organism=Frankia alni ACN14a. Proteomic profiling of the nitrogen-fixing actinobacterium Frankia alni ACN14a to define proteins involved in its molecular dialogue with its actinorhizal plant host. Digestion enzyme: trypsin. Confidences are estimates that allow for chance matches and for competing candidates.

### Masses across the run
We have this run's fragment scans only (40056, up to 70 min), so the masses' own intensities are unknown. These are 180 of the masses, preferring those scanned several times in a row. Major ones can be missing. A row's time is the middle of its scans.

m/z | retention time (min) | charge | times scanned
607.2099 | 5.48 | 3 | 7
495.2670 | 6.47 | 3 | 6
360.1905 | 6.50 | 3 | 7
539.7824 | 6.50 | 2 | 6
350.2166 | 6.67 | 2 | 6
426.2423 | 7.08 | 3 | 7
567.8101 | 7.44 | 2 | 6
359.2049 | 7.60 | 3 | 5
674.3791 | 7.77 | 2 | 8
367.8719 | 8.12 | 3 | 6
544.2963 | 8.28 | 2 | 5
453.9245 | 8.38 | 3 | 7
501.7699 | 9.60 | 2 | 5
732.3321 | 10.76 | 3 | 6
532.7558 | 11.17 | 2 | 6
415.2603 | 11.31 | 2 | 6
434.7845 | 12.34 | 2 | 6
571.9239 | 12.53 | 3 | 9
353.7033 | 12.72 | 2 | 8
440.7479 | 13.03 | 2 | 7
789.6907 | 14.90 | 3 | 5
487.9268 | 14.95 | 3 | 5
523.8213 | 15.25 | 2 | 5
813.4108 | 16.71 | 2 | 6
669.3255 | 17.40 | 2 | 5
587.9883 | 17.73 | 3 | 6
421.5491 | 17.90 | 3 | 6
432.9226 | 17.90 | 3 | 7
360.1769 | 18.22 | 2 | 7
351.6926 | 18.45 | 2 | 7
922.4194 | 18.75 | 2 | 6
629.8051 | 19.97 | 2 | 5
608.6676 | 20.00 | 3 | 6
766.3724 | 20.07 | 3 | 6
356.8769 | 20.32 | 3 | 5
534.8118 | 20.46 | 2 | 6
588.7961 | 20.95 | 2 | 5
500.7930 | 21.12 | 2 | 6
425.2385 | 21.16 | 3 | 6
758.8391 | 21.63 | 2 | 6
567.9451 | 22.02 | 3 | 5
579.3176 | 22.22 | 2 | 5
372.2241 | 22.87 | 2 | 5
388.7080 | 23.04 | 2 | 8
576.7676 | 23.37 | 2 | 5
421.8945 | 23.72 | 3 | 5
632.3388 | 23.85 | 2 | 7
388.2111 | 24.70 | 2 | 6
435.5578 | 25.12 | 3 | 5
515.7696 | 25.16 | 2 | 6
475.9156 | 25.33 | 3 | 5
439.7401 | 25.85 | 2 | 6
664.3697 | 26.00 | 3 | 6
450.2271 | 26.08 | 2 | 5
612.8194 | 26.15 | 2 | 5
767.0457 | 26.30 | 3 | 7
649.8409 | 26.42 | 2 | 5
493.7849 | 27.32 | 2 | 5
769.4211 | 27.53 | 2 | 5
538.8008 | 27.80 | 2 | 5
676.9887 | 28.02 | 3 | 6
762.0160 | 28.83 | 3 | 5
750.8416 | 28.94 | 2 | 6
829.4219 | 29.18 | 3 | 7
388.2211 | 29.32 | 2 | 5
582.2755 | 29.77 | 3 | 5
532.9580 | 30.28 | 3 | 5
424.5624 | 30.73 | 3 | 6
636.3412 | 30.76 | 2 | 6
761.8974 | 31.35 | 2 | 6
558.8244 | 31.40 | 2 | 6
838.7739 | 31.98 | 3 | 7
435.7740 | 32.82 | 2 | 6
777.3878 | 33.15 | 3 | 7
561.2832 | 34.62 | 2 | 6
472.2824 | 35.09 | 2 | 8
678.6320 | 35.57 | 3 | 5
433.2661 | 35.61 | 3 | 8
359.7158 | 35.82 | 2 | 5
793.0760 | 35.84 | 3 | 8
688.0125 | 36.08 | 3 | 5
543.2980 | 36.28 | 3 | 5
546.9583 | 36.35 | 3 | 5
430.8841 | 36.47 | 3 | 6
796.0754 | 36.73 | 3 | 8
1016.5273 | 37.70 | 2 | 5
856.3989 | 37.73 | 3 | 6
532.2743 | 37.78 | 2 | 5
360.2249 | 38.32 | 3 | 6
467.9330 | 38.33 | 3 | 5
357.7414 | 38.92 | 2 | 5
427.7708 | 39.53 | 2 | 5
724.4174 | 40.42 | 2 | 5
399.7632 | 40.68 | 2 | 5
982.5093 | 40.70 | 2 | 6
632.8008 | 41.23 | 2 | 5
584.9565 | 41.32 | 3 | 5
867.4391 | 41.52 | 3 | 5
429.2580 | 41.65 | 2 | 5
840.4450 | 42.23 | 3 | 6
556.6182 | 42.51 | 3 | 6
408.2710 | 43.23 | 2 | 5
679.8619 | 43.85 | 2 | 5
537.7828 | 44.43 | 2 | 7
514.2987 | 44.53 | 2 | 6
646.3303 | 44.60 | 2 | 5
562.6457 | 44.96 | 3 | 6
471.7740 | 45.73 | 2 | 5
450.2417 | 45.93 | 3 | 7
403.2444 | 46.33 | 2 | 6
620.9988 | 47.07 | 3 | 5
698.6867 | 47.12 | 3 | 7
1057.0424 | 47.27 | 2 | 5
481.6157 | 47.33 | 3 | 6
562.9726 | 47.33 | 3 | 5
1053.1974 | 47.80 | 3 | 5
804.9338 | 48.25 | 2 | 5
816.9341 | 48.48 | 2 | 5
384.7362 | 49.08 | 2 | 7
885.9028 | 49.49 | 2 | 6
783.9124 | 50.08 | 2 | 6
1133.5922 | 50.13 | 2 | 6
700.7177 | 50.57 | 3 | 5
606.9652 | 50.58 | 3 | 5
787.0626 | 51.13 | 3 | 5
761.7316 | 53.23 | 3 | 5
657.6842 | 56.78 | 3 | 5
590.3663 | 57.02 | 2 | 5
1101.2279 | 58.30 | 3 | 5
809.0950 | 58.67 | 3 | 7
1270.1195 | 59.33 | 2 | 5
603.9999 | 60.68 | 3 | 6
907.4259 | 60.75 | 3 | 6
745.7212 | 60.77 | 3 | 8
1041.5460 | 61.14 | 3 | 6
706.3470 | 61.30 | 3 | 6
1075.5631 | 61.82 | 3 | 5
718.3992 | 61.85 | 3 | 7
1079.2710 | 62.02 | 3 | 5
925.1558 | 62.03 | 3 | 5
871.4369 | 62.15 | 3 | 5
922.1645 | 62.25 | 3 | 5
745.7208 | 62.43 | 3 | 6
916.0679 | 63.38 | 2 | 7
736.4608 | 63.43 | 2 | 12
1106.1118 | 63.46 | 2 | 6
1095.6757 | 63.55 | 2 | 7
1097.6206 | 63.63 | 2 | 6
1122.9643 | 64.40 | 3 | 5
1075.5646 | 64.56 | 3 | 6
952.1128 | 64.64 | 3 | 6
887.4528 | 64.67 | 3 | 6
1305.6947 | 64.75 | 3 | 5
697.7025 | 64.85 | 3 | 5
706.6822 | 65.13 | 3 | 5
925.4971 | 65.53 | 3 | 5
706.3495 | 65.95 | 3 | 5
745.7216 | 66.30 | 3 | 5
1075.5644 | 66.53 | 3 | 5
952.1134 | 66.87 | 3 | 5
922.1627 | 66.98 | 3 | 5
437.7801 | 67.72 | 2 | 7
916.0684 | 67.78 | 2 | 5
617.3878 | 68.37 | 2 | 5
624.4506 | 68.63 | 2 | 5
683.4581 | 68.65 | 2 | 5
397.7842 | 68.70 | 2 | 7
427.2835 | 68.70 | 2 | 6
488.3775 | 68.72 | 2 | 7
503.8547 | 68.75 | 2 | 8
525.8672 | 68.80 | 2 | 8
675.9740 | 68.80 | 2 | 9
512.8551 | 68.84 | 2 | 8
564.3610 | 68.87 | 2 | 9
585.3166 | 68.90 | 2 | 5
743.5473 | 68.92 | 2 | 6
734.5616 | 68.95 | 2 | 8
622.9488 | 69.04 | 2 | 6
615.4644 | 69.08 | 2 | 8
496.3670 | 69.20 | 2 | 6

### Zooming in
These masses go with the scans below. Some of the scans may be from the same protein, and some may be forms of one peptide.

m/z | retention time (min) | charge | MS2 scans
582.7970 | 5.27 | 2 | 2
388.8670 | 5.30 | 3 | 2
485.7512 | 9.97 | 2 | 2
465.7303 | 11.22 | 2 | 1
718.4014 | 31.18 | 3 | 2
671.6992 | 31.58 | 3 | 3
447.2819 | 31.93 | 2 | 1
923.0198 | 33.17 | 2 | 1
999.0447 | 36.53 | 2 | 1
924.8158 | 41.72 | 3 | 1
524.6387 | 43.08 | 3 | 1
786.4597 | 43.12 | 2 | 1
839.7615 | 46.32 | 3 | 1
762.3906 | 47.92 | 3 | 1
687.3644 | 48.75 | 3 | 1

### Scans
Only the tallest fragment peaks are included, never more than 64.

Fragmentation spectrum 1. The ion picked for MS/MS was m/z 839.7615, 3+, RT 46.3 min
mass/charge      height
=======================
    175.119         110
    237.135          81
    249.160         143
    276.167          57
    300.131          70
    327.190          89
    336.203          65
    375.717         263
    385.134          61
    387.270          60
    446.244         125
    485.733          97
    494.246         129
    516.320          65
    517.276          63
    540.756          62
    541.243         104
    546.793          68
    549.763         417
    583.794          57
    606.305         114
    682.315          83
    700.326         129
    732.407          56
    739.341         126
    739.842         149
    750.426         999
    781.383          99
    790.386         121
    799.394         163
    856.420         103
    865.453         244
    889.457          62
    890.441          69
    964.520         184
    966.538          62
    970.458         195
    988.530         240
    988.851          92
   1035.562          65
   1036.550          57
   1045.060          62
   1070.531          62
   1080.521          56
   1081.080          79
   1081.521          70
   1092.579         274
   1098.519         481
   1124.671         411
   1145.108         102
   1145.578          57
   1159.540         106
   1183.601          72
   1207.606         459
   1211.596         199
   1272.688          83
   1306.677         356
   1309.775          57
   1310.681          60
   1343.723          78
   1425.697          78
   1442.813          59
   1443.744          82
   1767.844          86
Fragment ions: y(6) 750.426, b(10) 1098.519, y(11) 1207.606, b(10)++ 549.763, y(12) 1306.677, y(10) 1092.579, y(6)++ 375.717, y(7) 865.453, b(11) 1211.596, b(9) 970.458, y(8) 964.520, b(7) 799.394, b(6) 700.326, b(11)++ 606.305, y(1) 175.119, b(8) 856.420, b(7)-H2O 781.383, b(9)++ 485.733, y(5)++ 327.190, b(17) 1767.844, b(6)-H2O 682.315, b(13) 1425.697, a(11) 1183.601, GNQ internal 300.131, y(10)++ 546.793, y(9) 1035.562, b(10)-H2O++ 540.756, b(12) 1310.681, y(3) 387.270
Suggested sequence: EGDRIEVGNQIVDGAVDPHEVLR (confident)
Source protein: DNA-directed RNA polymerase subunit beta' (rpoC, Q0RRS9)

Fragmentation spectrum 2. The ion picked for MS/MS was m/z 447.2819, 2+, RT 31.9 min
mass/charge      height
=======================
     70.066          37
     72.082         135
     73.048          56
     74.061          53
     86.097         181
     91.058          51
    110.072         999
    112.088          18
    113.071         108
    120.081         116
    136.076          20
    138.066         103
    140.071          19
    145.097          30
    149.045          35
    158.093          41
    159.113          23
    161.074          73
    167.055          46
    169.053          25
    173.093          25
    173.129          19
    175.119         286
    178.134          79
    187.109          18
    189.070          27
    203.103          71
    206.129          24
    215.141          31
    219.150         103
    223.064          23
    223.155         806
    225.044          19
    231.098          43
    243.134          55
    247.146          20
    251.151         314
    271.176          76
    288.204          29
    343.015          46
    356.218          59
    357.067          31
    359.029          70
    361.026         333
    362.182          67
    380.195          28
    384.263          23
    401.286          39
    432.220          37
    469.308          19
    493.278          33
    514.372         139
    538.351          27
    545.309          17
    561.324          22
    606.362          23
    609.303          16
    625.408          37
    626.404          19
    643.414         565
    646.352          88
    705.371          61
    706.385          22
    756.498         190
Fragment ions: immonium H 110.072, a(2) 223.155, y(5) 643.414, b(2) 251.151, y(1) 175.119, y(6) 756.498, immonium L/I 86.097, y(4) 514.372, y(2)-NH3 271.176, b(3)-H2O 362.182, IEI internal 356.218, IE internal 243.134, y(1)-NH3 158.093, y(3) 401.286, y(5)-H2O 625.408, b(4) 493.278, IE-CO internal 215.141, y(2) 288.204, b(3) 380.195, y(3)-NH3 384.263, b(5) 606.362, b(4)++ 247.146, immonium R-NH3 112.088
Suggested sequence: HIEIIIR (confident)
Source protein: DNA-directed RNA polymerase subunit beta' (rpoC, Q0RRS9)

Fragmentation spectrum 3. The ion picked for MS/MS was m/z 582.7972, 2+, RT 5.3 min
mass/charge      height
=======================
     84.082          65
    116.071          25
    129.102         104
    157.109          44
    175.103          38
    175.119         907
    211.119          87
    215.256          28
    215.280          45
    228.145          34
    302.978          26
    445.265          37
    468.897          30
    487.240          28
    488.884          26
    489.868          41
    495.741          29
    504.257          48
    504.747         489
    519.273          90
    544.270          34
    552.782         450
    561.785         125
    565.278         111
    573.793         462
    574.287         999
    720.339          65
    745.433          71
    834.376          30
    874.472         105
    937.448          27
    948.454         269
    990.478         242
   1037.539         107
Fragment ions: parent-NH3++ 574.287, y(1) 175.119, parent-H2O++ 573.793, b(8) 990.478, b(2)-NH3 211.119, b(6) 720.339, b(4) 504.257, y(1)-H2O 157.109, y(3) 445.265, b(2) 228.145, b(7) 834.376, b(8)++ 495.741, y(7) 937.448
Suggested sequence: ARFESENRR (confident)
Source protein: DNA-directed RNA polymerase subunit beta' (rpoC, Q0RRS9)

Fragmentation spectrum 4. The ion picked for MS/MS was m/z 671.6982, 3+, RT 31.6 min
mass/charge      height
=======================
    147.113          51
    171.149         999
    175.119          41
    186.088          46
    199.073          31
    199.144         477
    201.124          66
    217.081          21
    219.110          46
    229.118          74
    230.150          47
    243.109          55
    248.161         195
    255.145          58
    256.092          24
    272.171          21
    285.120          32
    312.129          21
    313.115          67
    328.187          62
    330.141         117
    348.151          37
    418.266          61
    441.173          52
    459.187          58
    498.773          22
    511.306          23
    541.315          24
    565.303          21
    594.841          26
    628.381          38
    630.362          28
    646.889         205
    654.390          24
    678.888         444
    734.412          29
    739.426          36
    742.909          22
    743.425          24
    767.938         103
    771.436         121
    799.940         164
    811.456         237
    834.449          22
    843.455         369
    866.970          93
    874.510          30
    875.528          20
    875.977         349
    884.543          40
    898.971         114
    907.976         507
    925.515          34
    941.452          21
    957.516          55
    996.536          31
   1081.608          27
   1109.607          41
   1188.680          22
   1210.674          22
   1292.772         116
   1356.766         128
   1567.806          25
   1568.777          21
Fragment ions: a(2) 171.149, y(18)++ 907.976, b(2) 199.144, y(13)++ 678.888, y(17)++ 843.455, y(18)-CH4SO++ 875.977, y(17)-CH4SO++ 811.456, y(13)-CH4SO++ 646.889, y(2) 248.161, y(16)++ 799.940, y(13) 1356.766, SGGQ internal 330.141, y(13)-CH4SO 1292.772, y(18)-H2O++ 898.971, y(16)-CH4SO++ 767.938, VE internal 229.118, y(4)-NH3++ 201.124, b(3) 328.187, y(4) 418.266, GGQ internal 243.109, y(19)++ 957.516, y(1) 147.113, y(2)-H2O 230.150, GQ internal 186.088, y(19)-CH4SO++ 925.515, ES-H2O internal 199.073, y(8) 874.510, y(12)++ 630.362, y(11)++ 594.841, y(17)-H2O++ 834.449, y(11) 1188.680, ES internal 217.081, y(5) 565.303
Suggested sequence: VVESGGQPASARPVLM[+15.9949]GITK (confident)
Source protein: DNA-directed RNA polymerase subunit beta' (rpoC, Q0RRS9)

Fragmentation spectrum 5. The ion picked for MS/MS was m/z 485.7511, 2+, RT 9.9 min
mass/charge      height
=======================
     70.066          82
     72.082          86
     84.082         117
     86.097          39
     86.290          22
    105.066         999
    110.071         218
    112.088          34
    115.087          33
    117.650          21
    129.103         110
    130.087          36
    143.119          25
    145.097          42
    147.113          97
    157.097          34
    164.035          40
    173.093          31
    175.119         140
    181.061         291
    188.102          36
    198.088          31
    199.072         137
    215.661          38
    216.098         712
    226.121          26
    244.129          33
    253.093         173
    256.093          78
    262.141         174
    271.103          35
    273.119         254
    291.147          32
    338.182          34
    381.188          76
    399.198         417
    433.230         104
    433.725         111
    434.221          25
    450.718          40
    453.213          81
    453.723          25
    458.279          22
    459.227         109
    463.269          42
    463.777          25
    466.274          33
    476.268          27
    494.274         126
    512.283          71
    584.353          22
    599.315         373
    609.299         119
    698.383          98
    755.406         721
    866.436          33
Fragment ions: y(7) 755.406, b(2) 216.098, y(3) 399.198, y(5) 599.315, b(3) 273.119, immonium H 110.071, y(2) 262.141, HD internal 253.093, b(2)-NH3 199.072, y(4)-H2O 494.274, immonium K-NH3 84.082, y(8)-NH3++ 433.725, y(1)-H2O 129.103, y(8)-H2O++ 433.230, y(6) 698.383, y(1) 147.113, immonium V 72.082, b(3)-NH3 256.093, y(3)-H2O 381.188, y(4) 512.283, immonium L/I 86.097, a(2) 188.102, y(1)-NH3 130.087, GV internal 157.097, SIH internal 338.182, y(8)-NH3 866.436, y(2)-H2O 244.129, b(2)-H2O 198.088
Suggested sequence: SQGVSIHDK (confident)
Source protein: DNA-directed RNA polymerase subunit beta' (rpoC, Q0RRS9)

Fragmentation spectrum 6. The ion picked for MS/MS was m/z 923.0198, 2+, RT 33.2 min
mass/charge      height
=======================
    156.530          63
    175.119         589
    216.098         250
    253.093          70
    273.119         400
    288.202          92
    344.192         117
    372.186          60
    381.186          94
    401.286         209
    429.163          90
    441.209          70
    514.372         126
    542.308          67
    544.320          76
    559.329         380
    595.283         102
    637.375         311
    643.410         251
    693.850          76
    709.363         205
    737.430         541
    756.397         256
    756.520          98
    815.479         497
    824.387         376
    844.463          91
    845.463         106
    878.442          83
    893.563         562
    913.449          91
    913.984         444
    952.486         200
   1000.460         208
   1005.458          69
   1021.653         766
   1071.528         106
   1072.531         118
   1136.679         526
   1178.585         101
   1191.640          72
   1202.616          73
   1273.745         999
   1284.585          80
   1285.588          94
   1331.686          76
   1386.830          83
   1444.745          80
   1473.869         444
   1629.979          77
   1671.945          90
Compared with scan 5, the neutral mass is about 874.54 Da heavier. Shared peaks include scan 5's b(2) and b(3). Shifted by that mass: scan 5's y(1) to 1021.653 (y(8) here), y(2) to 1136.679 (y(9) here), y(3) to 1273.745 (y(10) here), y(4) to 1386.830 (y(11) here), y(5) to 1473.869 (y(12) here).
Fragment ions: y(10) 1273.745, y(8) 1021.653, y(1) 175.119, y(7) 893.563, y(12)++ 737.430, y(9) 1136.679, y(14)++ 815.479, y(12) 1473.869, b(3) 273.119, b(8) 824.387, y(10)++ 637.375, y(5) 643.410, b(2) 216.098, y(3) 401.286, b(7) 709.363, b(9) 952.486, y(4) 514.372, b(10)-NH3 1072.531, a(4) 344.192, b(10)-H2O 1071.528, HDK internal 381.186, y(2) 288.202, y(11) 1386.830, b(13) 1444.745, b(12) 1331.686, b(11) 1202.616, HD internal 253.093, b(5)-H2O 441.209, b(4) 372.186
Suggested sequence: SQGVSIHDKHIEIIIR (confident)
Source protein: DNA-directed RNA polymerase subunit beta' (rpoC, Q0RRS9)

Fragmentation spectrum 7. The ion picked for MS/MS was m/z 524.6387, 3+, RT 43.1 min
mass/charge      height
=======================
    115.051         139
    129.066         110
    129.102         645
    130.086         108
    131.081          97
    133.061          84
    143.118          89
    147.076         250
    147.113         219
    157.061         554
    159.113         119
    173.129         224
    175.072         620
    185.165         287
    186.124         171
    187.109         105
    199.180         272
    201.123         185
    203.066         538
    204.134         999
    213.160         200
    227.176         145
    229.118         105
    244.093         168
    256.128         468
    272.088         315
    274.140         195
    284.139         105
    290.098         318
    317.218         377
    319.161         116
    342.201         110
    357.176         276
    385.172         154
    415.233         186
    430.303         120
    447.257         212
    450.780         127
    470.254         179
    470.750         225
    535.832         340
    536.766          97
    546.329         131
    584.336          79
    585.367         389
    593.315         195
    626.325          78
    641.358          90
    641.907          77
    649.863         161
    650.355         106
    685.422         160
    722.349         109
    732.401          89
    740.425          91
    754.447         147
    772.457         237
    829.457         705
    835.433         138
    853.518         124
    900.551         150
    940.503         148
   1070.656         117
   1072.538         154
Fragment ions: y(2) 204.134, y(1)-H2O 129.102, a(2) 175.072, b(2) 203.066, y(11)++ 585.367, y(3) 317.218, y(10)++ 535.832, b(3) 290.098, b(3)-H2O 272.088, LV-CO internal 185.165, II-CO internal 199.180, y(7) 772.457, SL-CO internal 173.129, y(1) 147.113, LV internal 213.160, SL internal 201.123, y(2)-H2O 186.124, EN internal 244.093, y(13)++ 685.422, b(4)-H2O 385.172, y(8) 900.551, y(7)-H2O 754.447, II internal 227.176, y(8)++ 450.780, y(4) 430.303, y(3)++ 159.113, y(10) 1070.656, y(1)-NH3 130.086, y(2)-NH3 187.109, y(12)++ 641.907
Suggested sequence: SDSLVGLKENVIIGK (confident)
Source protein: DNA-directed RNA polymerase subunit beta' (rpoC, Q0RRS9)

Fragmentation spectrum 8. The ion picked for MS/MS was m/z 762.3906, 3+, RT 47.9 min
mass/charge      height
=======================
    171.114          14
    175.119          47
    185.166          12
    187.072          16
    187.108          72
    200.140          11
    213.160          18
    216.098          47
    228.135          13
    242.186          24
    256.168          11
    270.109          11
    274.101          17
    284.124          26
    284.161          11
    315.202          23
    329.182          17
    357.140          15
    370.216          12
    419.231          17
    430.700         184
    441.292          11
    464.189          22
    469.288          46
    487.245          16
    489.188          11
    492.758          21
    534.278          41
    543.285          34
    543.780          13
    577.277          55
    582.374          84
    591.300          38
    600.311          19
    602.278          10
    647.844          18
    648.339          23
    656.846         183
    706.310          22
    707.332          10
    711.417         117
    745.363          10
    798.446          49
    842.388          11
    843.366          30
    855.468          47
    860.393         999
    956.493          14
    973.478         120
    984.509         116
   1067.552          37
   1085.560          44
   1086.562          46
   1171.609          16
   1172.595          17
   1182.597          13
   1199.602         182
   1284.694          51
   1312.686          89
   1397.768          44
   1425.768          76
Fragment ions: y(7) 860.393, y(7)++ 430.700, b(12)++ 656.846, b(11) 1199.602, y(8) 973.478, b(6) 711.417, b(9) 984.509, b(12) 1312.686, b(5) 582.374, b(13) 1425.768, y(4) 577.277, a(12) 1284.694, b(7) 798.446, TN internal 216.098, b(8) 855.468, y(1) 175.119, b(4) 469.288, y(9) 1086.562, a(13) 1397.768, b(10) 1085.560, b(10)-H2O++ 534.278, b(11)-H2O++ 591.300, b(10)-H2O 1067.552, b(10)++ 543.285, y(7)-NH3 843.366, PGE internal 284.124, b(12)-NH3++ 648.339, y(3) 464.189, b(9)++ 492.758, VL internal 213.160, b(12)-H2O++ 647.844, ESG internal 274.101, b(8)-H2O++ 419.231, TNL internal 329.182, a(11) 1171.609, GE internal 187.072, y(8)++ 487.245, y(9)++ 543.780, NL internal 228.135, b(3) 370.216, VL-CO internal 185.166, a(4) 441.292, NL-CO internal 200.140, y(7)-H2O 842.388, y(12)-NH3++ 707.332
Suggested sequence: RVNVLESGETNLLPGELC[+57.0215]ER (confident)
Source protein: DNA-directed RNA polymerase subunit beta' (rpoC, Q0RRS9)

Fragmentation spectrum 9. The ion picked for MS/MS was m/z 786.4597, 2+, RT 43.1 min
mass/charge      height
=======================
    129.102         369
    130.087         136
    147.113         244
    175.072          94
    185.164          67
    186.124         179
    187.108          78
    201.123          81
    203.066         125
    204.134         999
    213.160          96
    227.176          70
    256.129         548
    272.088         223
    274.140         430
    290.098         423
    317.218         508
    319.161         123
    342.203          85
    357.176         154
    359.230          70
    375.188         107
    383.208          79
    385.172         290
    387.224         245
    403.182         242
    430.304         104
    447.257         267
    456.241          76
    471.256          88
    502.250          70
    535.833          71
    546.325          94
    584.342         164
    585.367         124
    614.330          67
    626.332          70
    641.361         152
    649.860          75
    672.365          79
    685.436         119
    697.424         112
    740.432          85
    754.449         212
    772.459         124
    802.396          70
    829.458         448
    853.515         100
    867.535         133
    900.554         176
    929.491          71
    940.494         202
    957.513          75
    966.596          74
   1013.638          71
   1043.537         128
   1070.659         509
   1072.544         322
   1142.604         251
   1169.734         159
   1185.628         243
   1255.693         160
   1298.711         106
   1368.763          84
Same neutral mass as scan 7, at another charge and at about the same time. Shared peaks include scan 7's y(2), y(3), y(4), y(7), y(8), y(10), y(10)++ and y(11)++.
Fragment ions: y(2) 204.134, y(10) 1070.659, y(3) 317.218, b(3) 290.098, y(1)-H2O 129.102, b(4)-H2O 385.172, b(11) 1142.604, y(1) 147.113, b(4) 403.182, b(3)-H2O 272.088, y(7)-H2O 754.449, y(2)-H2O 186.124, y(8) 900.554, b(12) 1255.693, y(11) 1169.734, y(1)-NH3 130.087, b(10) 1043.537, b(2) 203.066, y(7) 772.459, y(11)++ 585.367, a(4) 375.188, y(4) 430.304, LV internal 213.160, a(2) 175.072, KENV internal 471.256, b(13) 1368.763, SL internal 201.123, b(7) 672.365, y(2)-NH3 187.108, b(9)-H2O++ 456.241, y(10)++ 535.833, y(9) 1013.638, b(9) 929.491, II internal 227.176, b(5) 502.250, LV-CO internal 185.164
Suggested sequence: SDSLVGLKENVIIGK (fairly confident)
Source protein: DNA-directed RNA polymerase subunit beta' (rpoC, Q0RRS9)
Apparently also in the isolation window: SSVLLDQPWVKDGK, charge 2, m/z 786.43; its peaks: b(3) 274.140, y(3) 319.161, b(4) 387.224, y(4) 447.257, y(5) 546.325, y(7) 829.458, y(8) 957.513, y(9) 1072.544, y(10) 1185.628, y(11) 1298.711

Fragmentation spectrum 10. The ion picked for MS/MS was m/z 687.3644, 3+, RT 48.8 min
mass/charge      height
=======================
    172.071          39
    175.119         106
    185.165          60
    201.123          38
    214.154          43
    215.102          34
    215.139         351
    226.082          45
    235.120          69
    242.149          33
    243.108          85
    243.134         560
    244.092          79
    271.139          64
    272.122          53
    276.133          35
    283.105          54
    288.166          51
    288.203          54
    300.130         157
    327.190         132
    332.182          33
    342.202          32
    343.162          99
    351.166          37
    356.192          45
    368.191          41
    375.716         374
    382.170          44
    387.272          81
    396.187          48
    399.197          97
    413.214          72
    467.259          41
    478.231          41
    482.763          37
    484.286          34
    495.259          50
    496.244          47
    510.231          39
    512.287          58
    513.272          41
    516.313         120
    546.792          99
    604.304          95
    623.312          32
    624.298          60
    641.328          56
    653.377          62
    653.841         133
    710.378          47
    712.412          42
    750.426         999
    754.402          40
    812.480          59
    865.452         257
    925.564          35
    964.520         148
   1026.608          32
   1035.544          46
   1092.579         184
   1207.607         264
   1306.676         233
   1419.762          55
Compared with scan 1, the neutral mass is about 457.19 Da lighter. The peaks in common include scan 1's y(6), y(6)++, y(7), y(8), y(10), y(10)++, y(11) and y(12). Moved by the same mass: scan 1's b(6) to 243.134 (b(2) here), b(7) to 342.202 (b(3) here), b(10) to 641.328 (b(6) here), b(11) to 754.402 (b(7) here).
Fragment ions: y(6) 750.426, b(2) 243.134, y(6)++ 375.716, a(2) 215.139, y(11) 1207.607, y(7) 865.452, y(12) 1306.676, y(10) 1092.579, GNQ internal 300.130, y(8) 964.520, y(12)++ 653.841, y(5)++ 327.190, y(4) 516.313, y(1) 175.119, VDGA internal 343.162, y(10)++ 546.792, VGNQ internal 399.197, y(11)++ 604.304, NQ internal 243.108, y(3) 387.272, DGA internal 244.092, GNQI internal 413.214, PH internal 235.120, VGN internal 271.139, y(5) 653.377, b(6)-NH3 624.298, b(6) 641.328, y(13) 1419.762, y(2) 288.203, VDG internal 272.122, b(5)-H2O 495.259, b(5)-NH3 496.244, y(13)++ 710.378, NQI internal 356.192, QI-CO internal 214.154, b(7) 754.402, GN internal 172.071, y(8)++ 482.763, VD internal 215.102, QI internal 242.149, b(6)-H2O 623.312, b(3) 342.202
Suggested sequence: IEVGNQIVDGAVDPHEVLR (confident)
Source protein: DNA-directed RNA polymerase subunit beta' (rpoC, Q0RRS9)

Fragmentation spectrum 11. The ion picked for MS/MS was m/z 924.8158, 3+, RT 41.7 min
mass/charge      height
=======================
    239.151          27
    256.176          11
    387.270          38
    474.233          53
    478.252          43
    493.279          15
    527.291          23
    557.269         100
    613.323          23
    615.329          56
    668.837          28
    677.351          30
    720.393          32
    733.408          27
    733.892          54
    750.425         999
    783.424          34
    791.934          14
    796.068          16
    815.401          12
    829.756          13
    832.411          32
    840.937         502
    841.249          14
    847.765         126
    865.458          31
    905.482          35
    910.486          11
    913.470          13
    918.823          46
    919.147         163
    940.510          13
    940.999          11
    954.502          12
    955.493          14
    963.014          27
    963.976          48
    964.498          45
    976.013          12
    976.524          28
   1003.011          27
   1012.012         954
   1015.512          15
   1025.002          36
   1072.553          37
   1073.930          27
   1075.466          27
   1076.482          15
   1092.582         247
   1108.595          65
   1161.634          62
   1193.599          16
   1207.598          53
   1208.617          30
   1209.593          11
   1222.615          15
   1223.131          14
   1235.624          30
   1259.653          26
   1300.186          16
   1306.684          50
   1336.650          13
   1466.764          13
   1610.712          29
Compared with scan 1, this peptide measures about 255.16 Da heavier. Shared peaks include that scan's y(3), y(6), y(7), y(10), y(11) and y(12). Moved by the same mass, divided by the ion's charge: that scan's b(6) to 955.493 (b(8) here), b(9)++ to 613.323 (b(11)++ here), b(10)++ to 677.351 (b(12)++ here), b(11) to 1466.764 (b(13) here), b(11)++ to 733.892 (b(13)++ here).
Fragment ions: y(6) 750.425, b(19)++ 1012.012, b(15)++ 840.937, y(10) 1092.582, parent-NH3+++ 919.147, b(5) 557.269, y(20)++ 1108.595, b(13)++ 733.892, y(11) 1207.598, y(12) 1306.684, parent-H2O+++ 918.823, b(8)++ 478.252, y(3) 387.270, b(14)++ 783.424, b(15)-NH3++ 832.411, y(7) 865.458, b(11)-NH3 1208.617, b(12)++ 677.351, b(12)-NH3++ 668.837, b(2)-NH3 239.151, b(19)-H2O++ 1003.011, y(6)-NH3 733.408, b(11)++ 613.323, b(22)++ 1193.599, b(8) 955.493, b(13) 1466.764, b(12)-NH3 1336.650, b(18)++ 954.502, b(2) 256.176
Suggested sequence: VREGDRIEVGNQIVDGAVDPHEVLR (fairly confident)
Source protein: DNA-directed RNA polymerase subunit beta' (rpoC, Q0RRS9)

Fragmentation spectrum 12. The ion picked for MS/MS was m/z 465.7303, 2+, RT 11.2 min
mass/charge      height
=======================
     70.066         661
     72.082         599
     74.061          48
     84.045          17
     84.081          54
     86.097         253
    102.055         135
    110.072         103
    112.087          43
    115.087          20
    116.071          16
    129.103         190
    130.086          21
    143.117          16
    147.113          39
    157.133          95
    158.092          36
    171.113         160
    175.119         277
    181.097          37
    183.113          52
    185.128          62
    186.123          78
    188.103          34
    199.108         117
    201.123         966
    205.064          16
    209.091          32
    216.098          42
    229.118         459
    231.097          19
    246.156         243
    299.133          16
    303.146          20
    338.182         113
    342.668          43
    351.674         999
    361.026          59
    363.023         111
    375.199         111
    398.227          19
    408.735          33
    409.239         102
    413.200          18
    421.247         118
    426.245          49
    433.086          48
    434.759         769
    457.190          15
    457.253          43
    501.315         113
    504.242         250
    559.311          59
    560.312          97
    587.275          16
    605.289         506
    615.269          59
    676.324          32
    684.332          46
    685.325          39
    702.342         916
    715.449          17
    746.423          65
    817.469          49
Fragment ions: y(6)++ 351.674, a(2) 201.123, y(6) 702.342, immonium P 70.066, immonium V 72.082, y(5) 605.289, b(2) 229.118, y(1) 175.119, y(4) 504.242, y(2) 246.156, PT-CO internal 171.113, immonium E 102.055, PT internal 199.108, y(3) 375.199, immonium T 74.061, y(6)-H2O 684.332, y(6)-H2O++ 342.668, immonium R-NH3 112.087, PT-H2O internal 181.097, y(1)-NH3 158.092, y(5)++ 303.146, TE internal 231.097, immonium E-H2O 84.045, y(5)-H2O 587.275, EPTE internal 457.190
Suggested sequence: VEPTEEAR (confident)
Source protein: DNA-directed RNA polymerase subunit beta' (rpoC, Q0RRS9)

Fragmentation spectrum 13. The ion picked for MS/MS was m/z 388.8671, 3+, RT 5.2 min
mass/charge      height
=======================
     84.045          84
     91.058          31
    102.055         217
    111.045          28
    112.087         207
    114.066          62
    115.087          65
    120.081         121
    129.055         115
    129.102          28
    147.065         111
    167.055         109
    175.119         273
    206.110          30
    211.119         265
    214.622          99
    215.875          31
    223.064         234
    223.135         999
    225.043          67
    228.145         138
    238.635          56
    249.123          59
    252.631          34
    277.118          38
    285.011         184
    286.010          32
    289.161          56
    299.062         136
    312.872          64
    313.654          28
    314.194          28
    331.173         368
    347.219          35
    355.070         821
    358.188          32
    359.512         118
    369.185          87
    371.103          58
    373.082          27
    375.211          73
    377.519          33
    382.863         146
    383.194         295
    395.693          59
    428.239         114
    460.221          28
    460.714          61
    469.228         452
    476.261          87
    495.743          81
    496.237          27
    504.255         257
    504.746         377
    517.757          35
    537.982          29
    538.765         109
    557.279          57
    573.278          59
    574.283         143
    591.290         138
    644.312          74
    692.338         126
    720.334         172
The same neutral mass as scan 3, at another charge and at about the same time. Recurring here: that scan's b(2), b(4), b(6), b(8)++ and y(1).
Fragment ions: y(3)++ 223.135, y(7)++ 469.228, y(5)++ 331.173, parent-NH3+++ 383.194, y(1) 175.119, b(2)-NH3 211.119, b(4) 504.255, immonium E 102.055, immonium R-NH3 112.087, b(6) 720.334, parent-H2O+++ 382.863, b(5) 591.290, b(2) 228.145, a(6) 692.338, immonium F 120.081, y(3)-NH3 428.239, y(8)-NH3++ 538.765, y(3)-NH3++ 214.622, a(4) 476.261, immonium E-H2O 84.045, b(8)++ 495.743, y(5)-NH3 644.312, b(3) 375.211, y(7)-NH3++ 460.714, FE-CO internal 249.123, b(5)-H2O 573.278, y(6)++ 395.693, y(4)-NH3 557.279, FE internal 277.118, a(3) 347.219, b(4)++ 252.631, b(3)-NH3 358.188, y(7)-H2O++ 460.221, y(2)-NH3 314.194
Suggested sequence: ARFESENRR (confident)
Source protein: DNA-directed RNA polymerase subunit beta' (rpoC, Q0RRS9)

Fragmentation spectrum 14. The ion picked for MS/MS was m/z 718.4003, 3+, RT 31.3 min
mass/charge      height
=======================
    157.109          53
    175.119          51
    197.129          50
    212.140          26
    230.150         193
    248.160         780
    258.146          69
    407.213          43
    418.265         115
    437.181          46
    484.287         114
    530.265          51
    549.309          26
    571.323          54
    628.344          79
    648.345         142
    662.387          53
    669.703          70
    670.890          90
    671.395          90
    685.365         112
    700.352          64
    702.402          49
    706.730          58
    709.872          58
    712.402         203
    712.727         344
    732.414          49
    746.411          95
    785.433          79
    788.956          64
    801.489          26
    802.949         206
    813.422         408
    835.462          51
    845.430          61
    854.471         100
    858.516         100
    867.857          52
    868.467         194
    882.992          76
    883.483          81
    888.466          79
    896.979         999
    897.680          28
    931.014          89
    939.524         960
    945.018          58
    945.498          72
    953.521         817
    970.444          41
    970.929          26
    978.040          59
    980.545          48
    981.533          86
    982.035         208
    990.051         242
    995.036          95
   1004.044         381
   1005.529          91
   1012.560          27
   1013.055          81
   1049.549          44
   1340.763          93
Fragment ions: b(18)++ 896.979, b(19)++ 953.521, y(2) 248.160, b(8) 813.422, b(20)++ 1004.044, parent-NH3+++ 712.727, y(20)-H2O++ 990.051, b(16)++ 802.949, parent-H2O+++ 712.402, b(17)++ 868.467, y(2)-H2O 230.150, b(13)++ 648.345, y(4) 418.265, b(4) 484.287, b(7) 685.365, y(8) 858.516, b(20)-H2O++ 995.036, b(15)++ 746.411, y(13) 1340.763, y(13)++ M+1 671.395, y(13)++ 670.890, b(6) 628.344, b(18)-NH3++ 888.466, b(19)-NH3++ 945.018, b(5) 571.323, y(6) 662.387, y(17)++ 835.462, PV internal 197.129, b(8)++ 407.213, y(5) 549.309
Suggested sequence: RVVESGGQPASARPVLMGITK (confident)
Source protein: DNA-directed RNA polymerase subunit beta' (rpoC, Q0RRS9)

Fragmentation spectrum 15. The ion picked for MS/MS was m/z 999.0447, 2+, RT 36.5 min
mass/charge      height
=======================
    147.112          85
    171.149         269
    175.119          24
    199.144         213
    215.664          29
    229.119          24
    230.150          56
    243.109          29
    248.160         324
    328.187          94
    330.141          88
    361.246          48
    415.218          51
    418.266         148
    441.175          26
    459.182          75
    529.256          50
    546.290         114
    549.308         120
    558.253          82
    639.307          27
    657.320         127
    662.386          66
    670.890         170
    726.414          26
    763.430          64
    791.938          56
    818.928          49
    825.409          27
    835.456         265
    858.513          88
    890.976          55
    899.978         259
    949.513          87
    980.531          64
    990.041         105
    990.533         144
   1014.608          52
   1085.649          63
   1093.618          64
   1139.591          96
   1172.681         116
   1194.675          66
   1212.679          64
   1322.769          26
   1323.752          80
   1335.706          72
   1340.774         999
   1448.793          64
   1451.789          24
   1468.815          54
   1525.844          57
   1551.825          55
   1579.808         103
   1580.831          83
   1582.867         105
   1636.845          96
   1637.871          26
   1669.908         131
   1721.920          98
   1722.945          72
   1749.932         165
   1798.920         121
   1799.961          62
Relative to scan 4, this peptide measures about 16.00 Da lighter. Shared peaks include scan 4's b(2), b(3), y(1), y(2) and y(4). Moved by the same mass, divided by the ion's charge: that scan's y(5) to 549.308, y(8) to 858.513, y(11) to 1172.681, y(13) to 1340.774, y(13)++ to 670.890.
Fragment ions: y(13) 1340.774, y(2) 248.160, a(2) 171.149, y(17)++ 835.456, y(18)++ 899.978, b(2) 199.144, y(13)++ 670.890, b(18) 1749.932, y(4) 418.266, parent-NH3++ 990.533, y(17) 1669.908, b(7) 657.320, y(5) 549.308, y(11) 1172.681, parent-H2O++ 990.041, y(16) 1582.867, b(16) 1579.808, b(17) 1636.845, b(12) 1139.591, b(3) 328.187, SGGQ internal 330.141, y(8) 858.513, y(19)++ 949.513, y(1) 147.112, y(13)-NH3 1323.752, b(14) 1335.706, y(6) 662.386, b(15) 1448.793, y(15)++ 763.430, y(10) 1085.649, y(15) 1525.844, y(2)-H2O 230.150, y(16)++ 791.938, a(16) 1551.825, y(18)-H2O++ 890.976, y(14) 1468.815, y(9) 1014.608, b(4) 415.218, b(6) 529.256, b(17)++ 818.928, y(3) 361.246, GGQ internal 243.109, b(7)-H2O 639.307, b(9) 825.409, y(14)-NH3++ 726.414, y(13)-H2O 1322.769, y(14)-NH3 1451.789, VE internal 229.119
Suggested sequence: VVESGGQPASARPVLMGITK (confident)
Source protein: DNA-directed RNA polymerase subunit beta' (rpoC, Q0RRS9)

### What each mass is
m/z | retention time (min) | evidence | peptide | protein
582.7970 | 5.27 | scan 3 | ARFESENRR | rpoC
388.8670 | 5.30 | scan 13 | ARFESENRR | rpoC
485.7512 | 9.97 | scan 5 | SQGVSIHDK | rpoC
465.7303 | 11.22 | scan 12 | VEPTEEAR | rpoC
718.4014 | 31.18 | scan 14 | RVVESGGQPASARPVLMGITK | rpoC
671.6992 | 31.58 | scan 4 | VVESGGQPASARPVLM[+15.9949]GITK | rpoC
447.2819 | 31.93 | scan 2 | HIEIIIR | rpoC
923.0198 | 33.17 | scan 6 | SQGVSIHDKHIEIIIR | rpoC
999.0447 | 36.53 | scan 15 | VVESGGQPASARPVLMGITK | rpoC
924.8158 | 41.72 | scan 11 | VREGDRIEVGNQIVDGAVDPHEVLR | rpoC
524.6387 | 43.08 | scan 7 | SDSLVGLKENVIIGK | rpoC
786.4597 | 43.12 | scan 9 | SDSLVGLKENVIIGK | rpoC
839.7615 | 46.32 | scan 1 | EGDRIEVGNQIVDGAVDPHEVLR | rpoC
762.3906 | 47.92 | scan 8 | RVNVLESGETNLLPGELC[+57.0215]ER | rpoC
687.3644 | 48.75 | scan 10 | IEVGNQIVDGAVDPHEVLR | rpoC

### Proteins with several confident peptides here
- Scans 1, 2, 3, 4, 5, 6, 7, 8, 9, 10, 11, 12, 13, 14 and 15: 12 peptides of DNA-directed RNA polymerase subunit beta' (rpoC, Q0RRS9). These scans cover residues 1074-1098, 1119-1134, 1139-1187, 1217-1231 and 1247-1254 of its 1296 residues.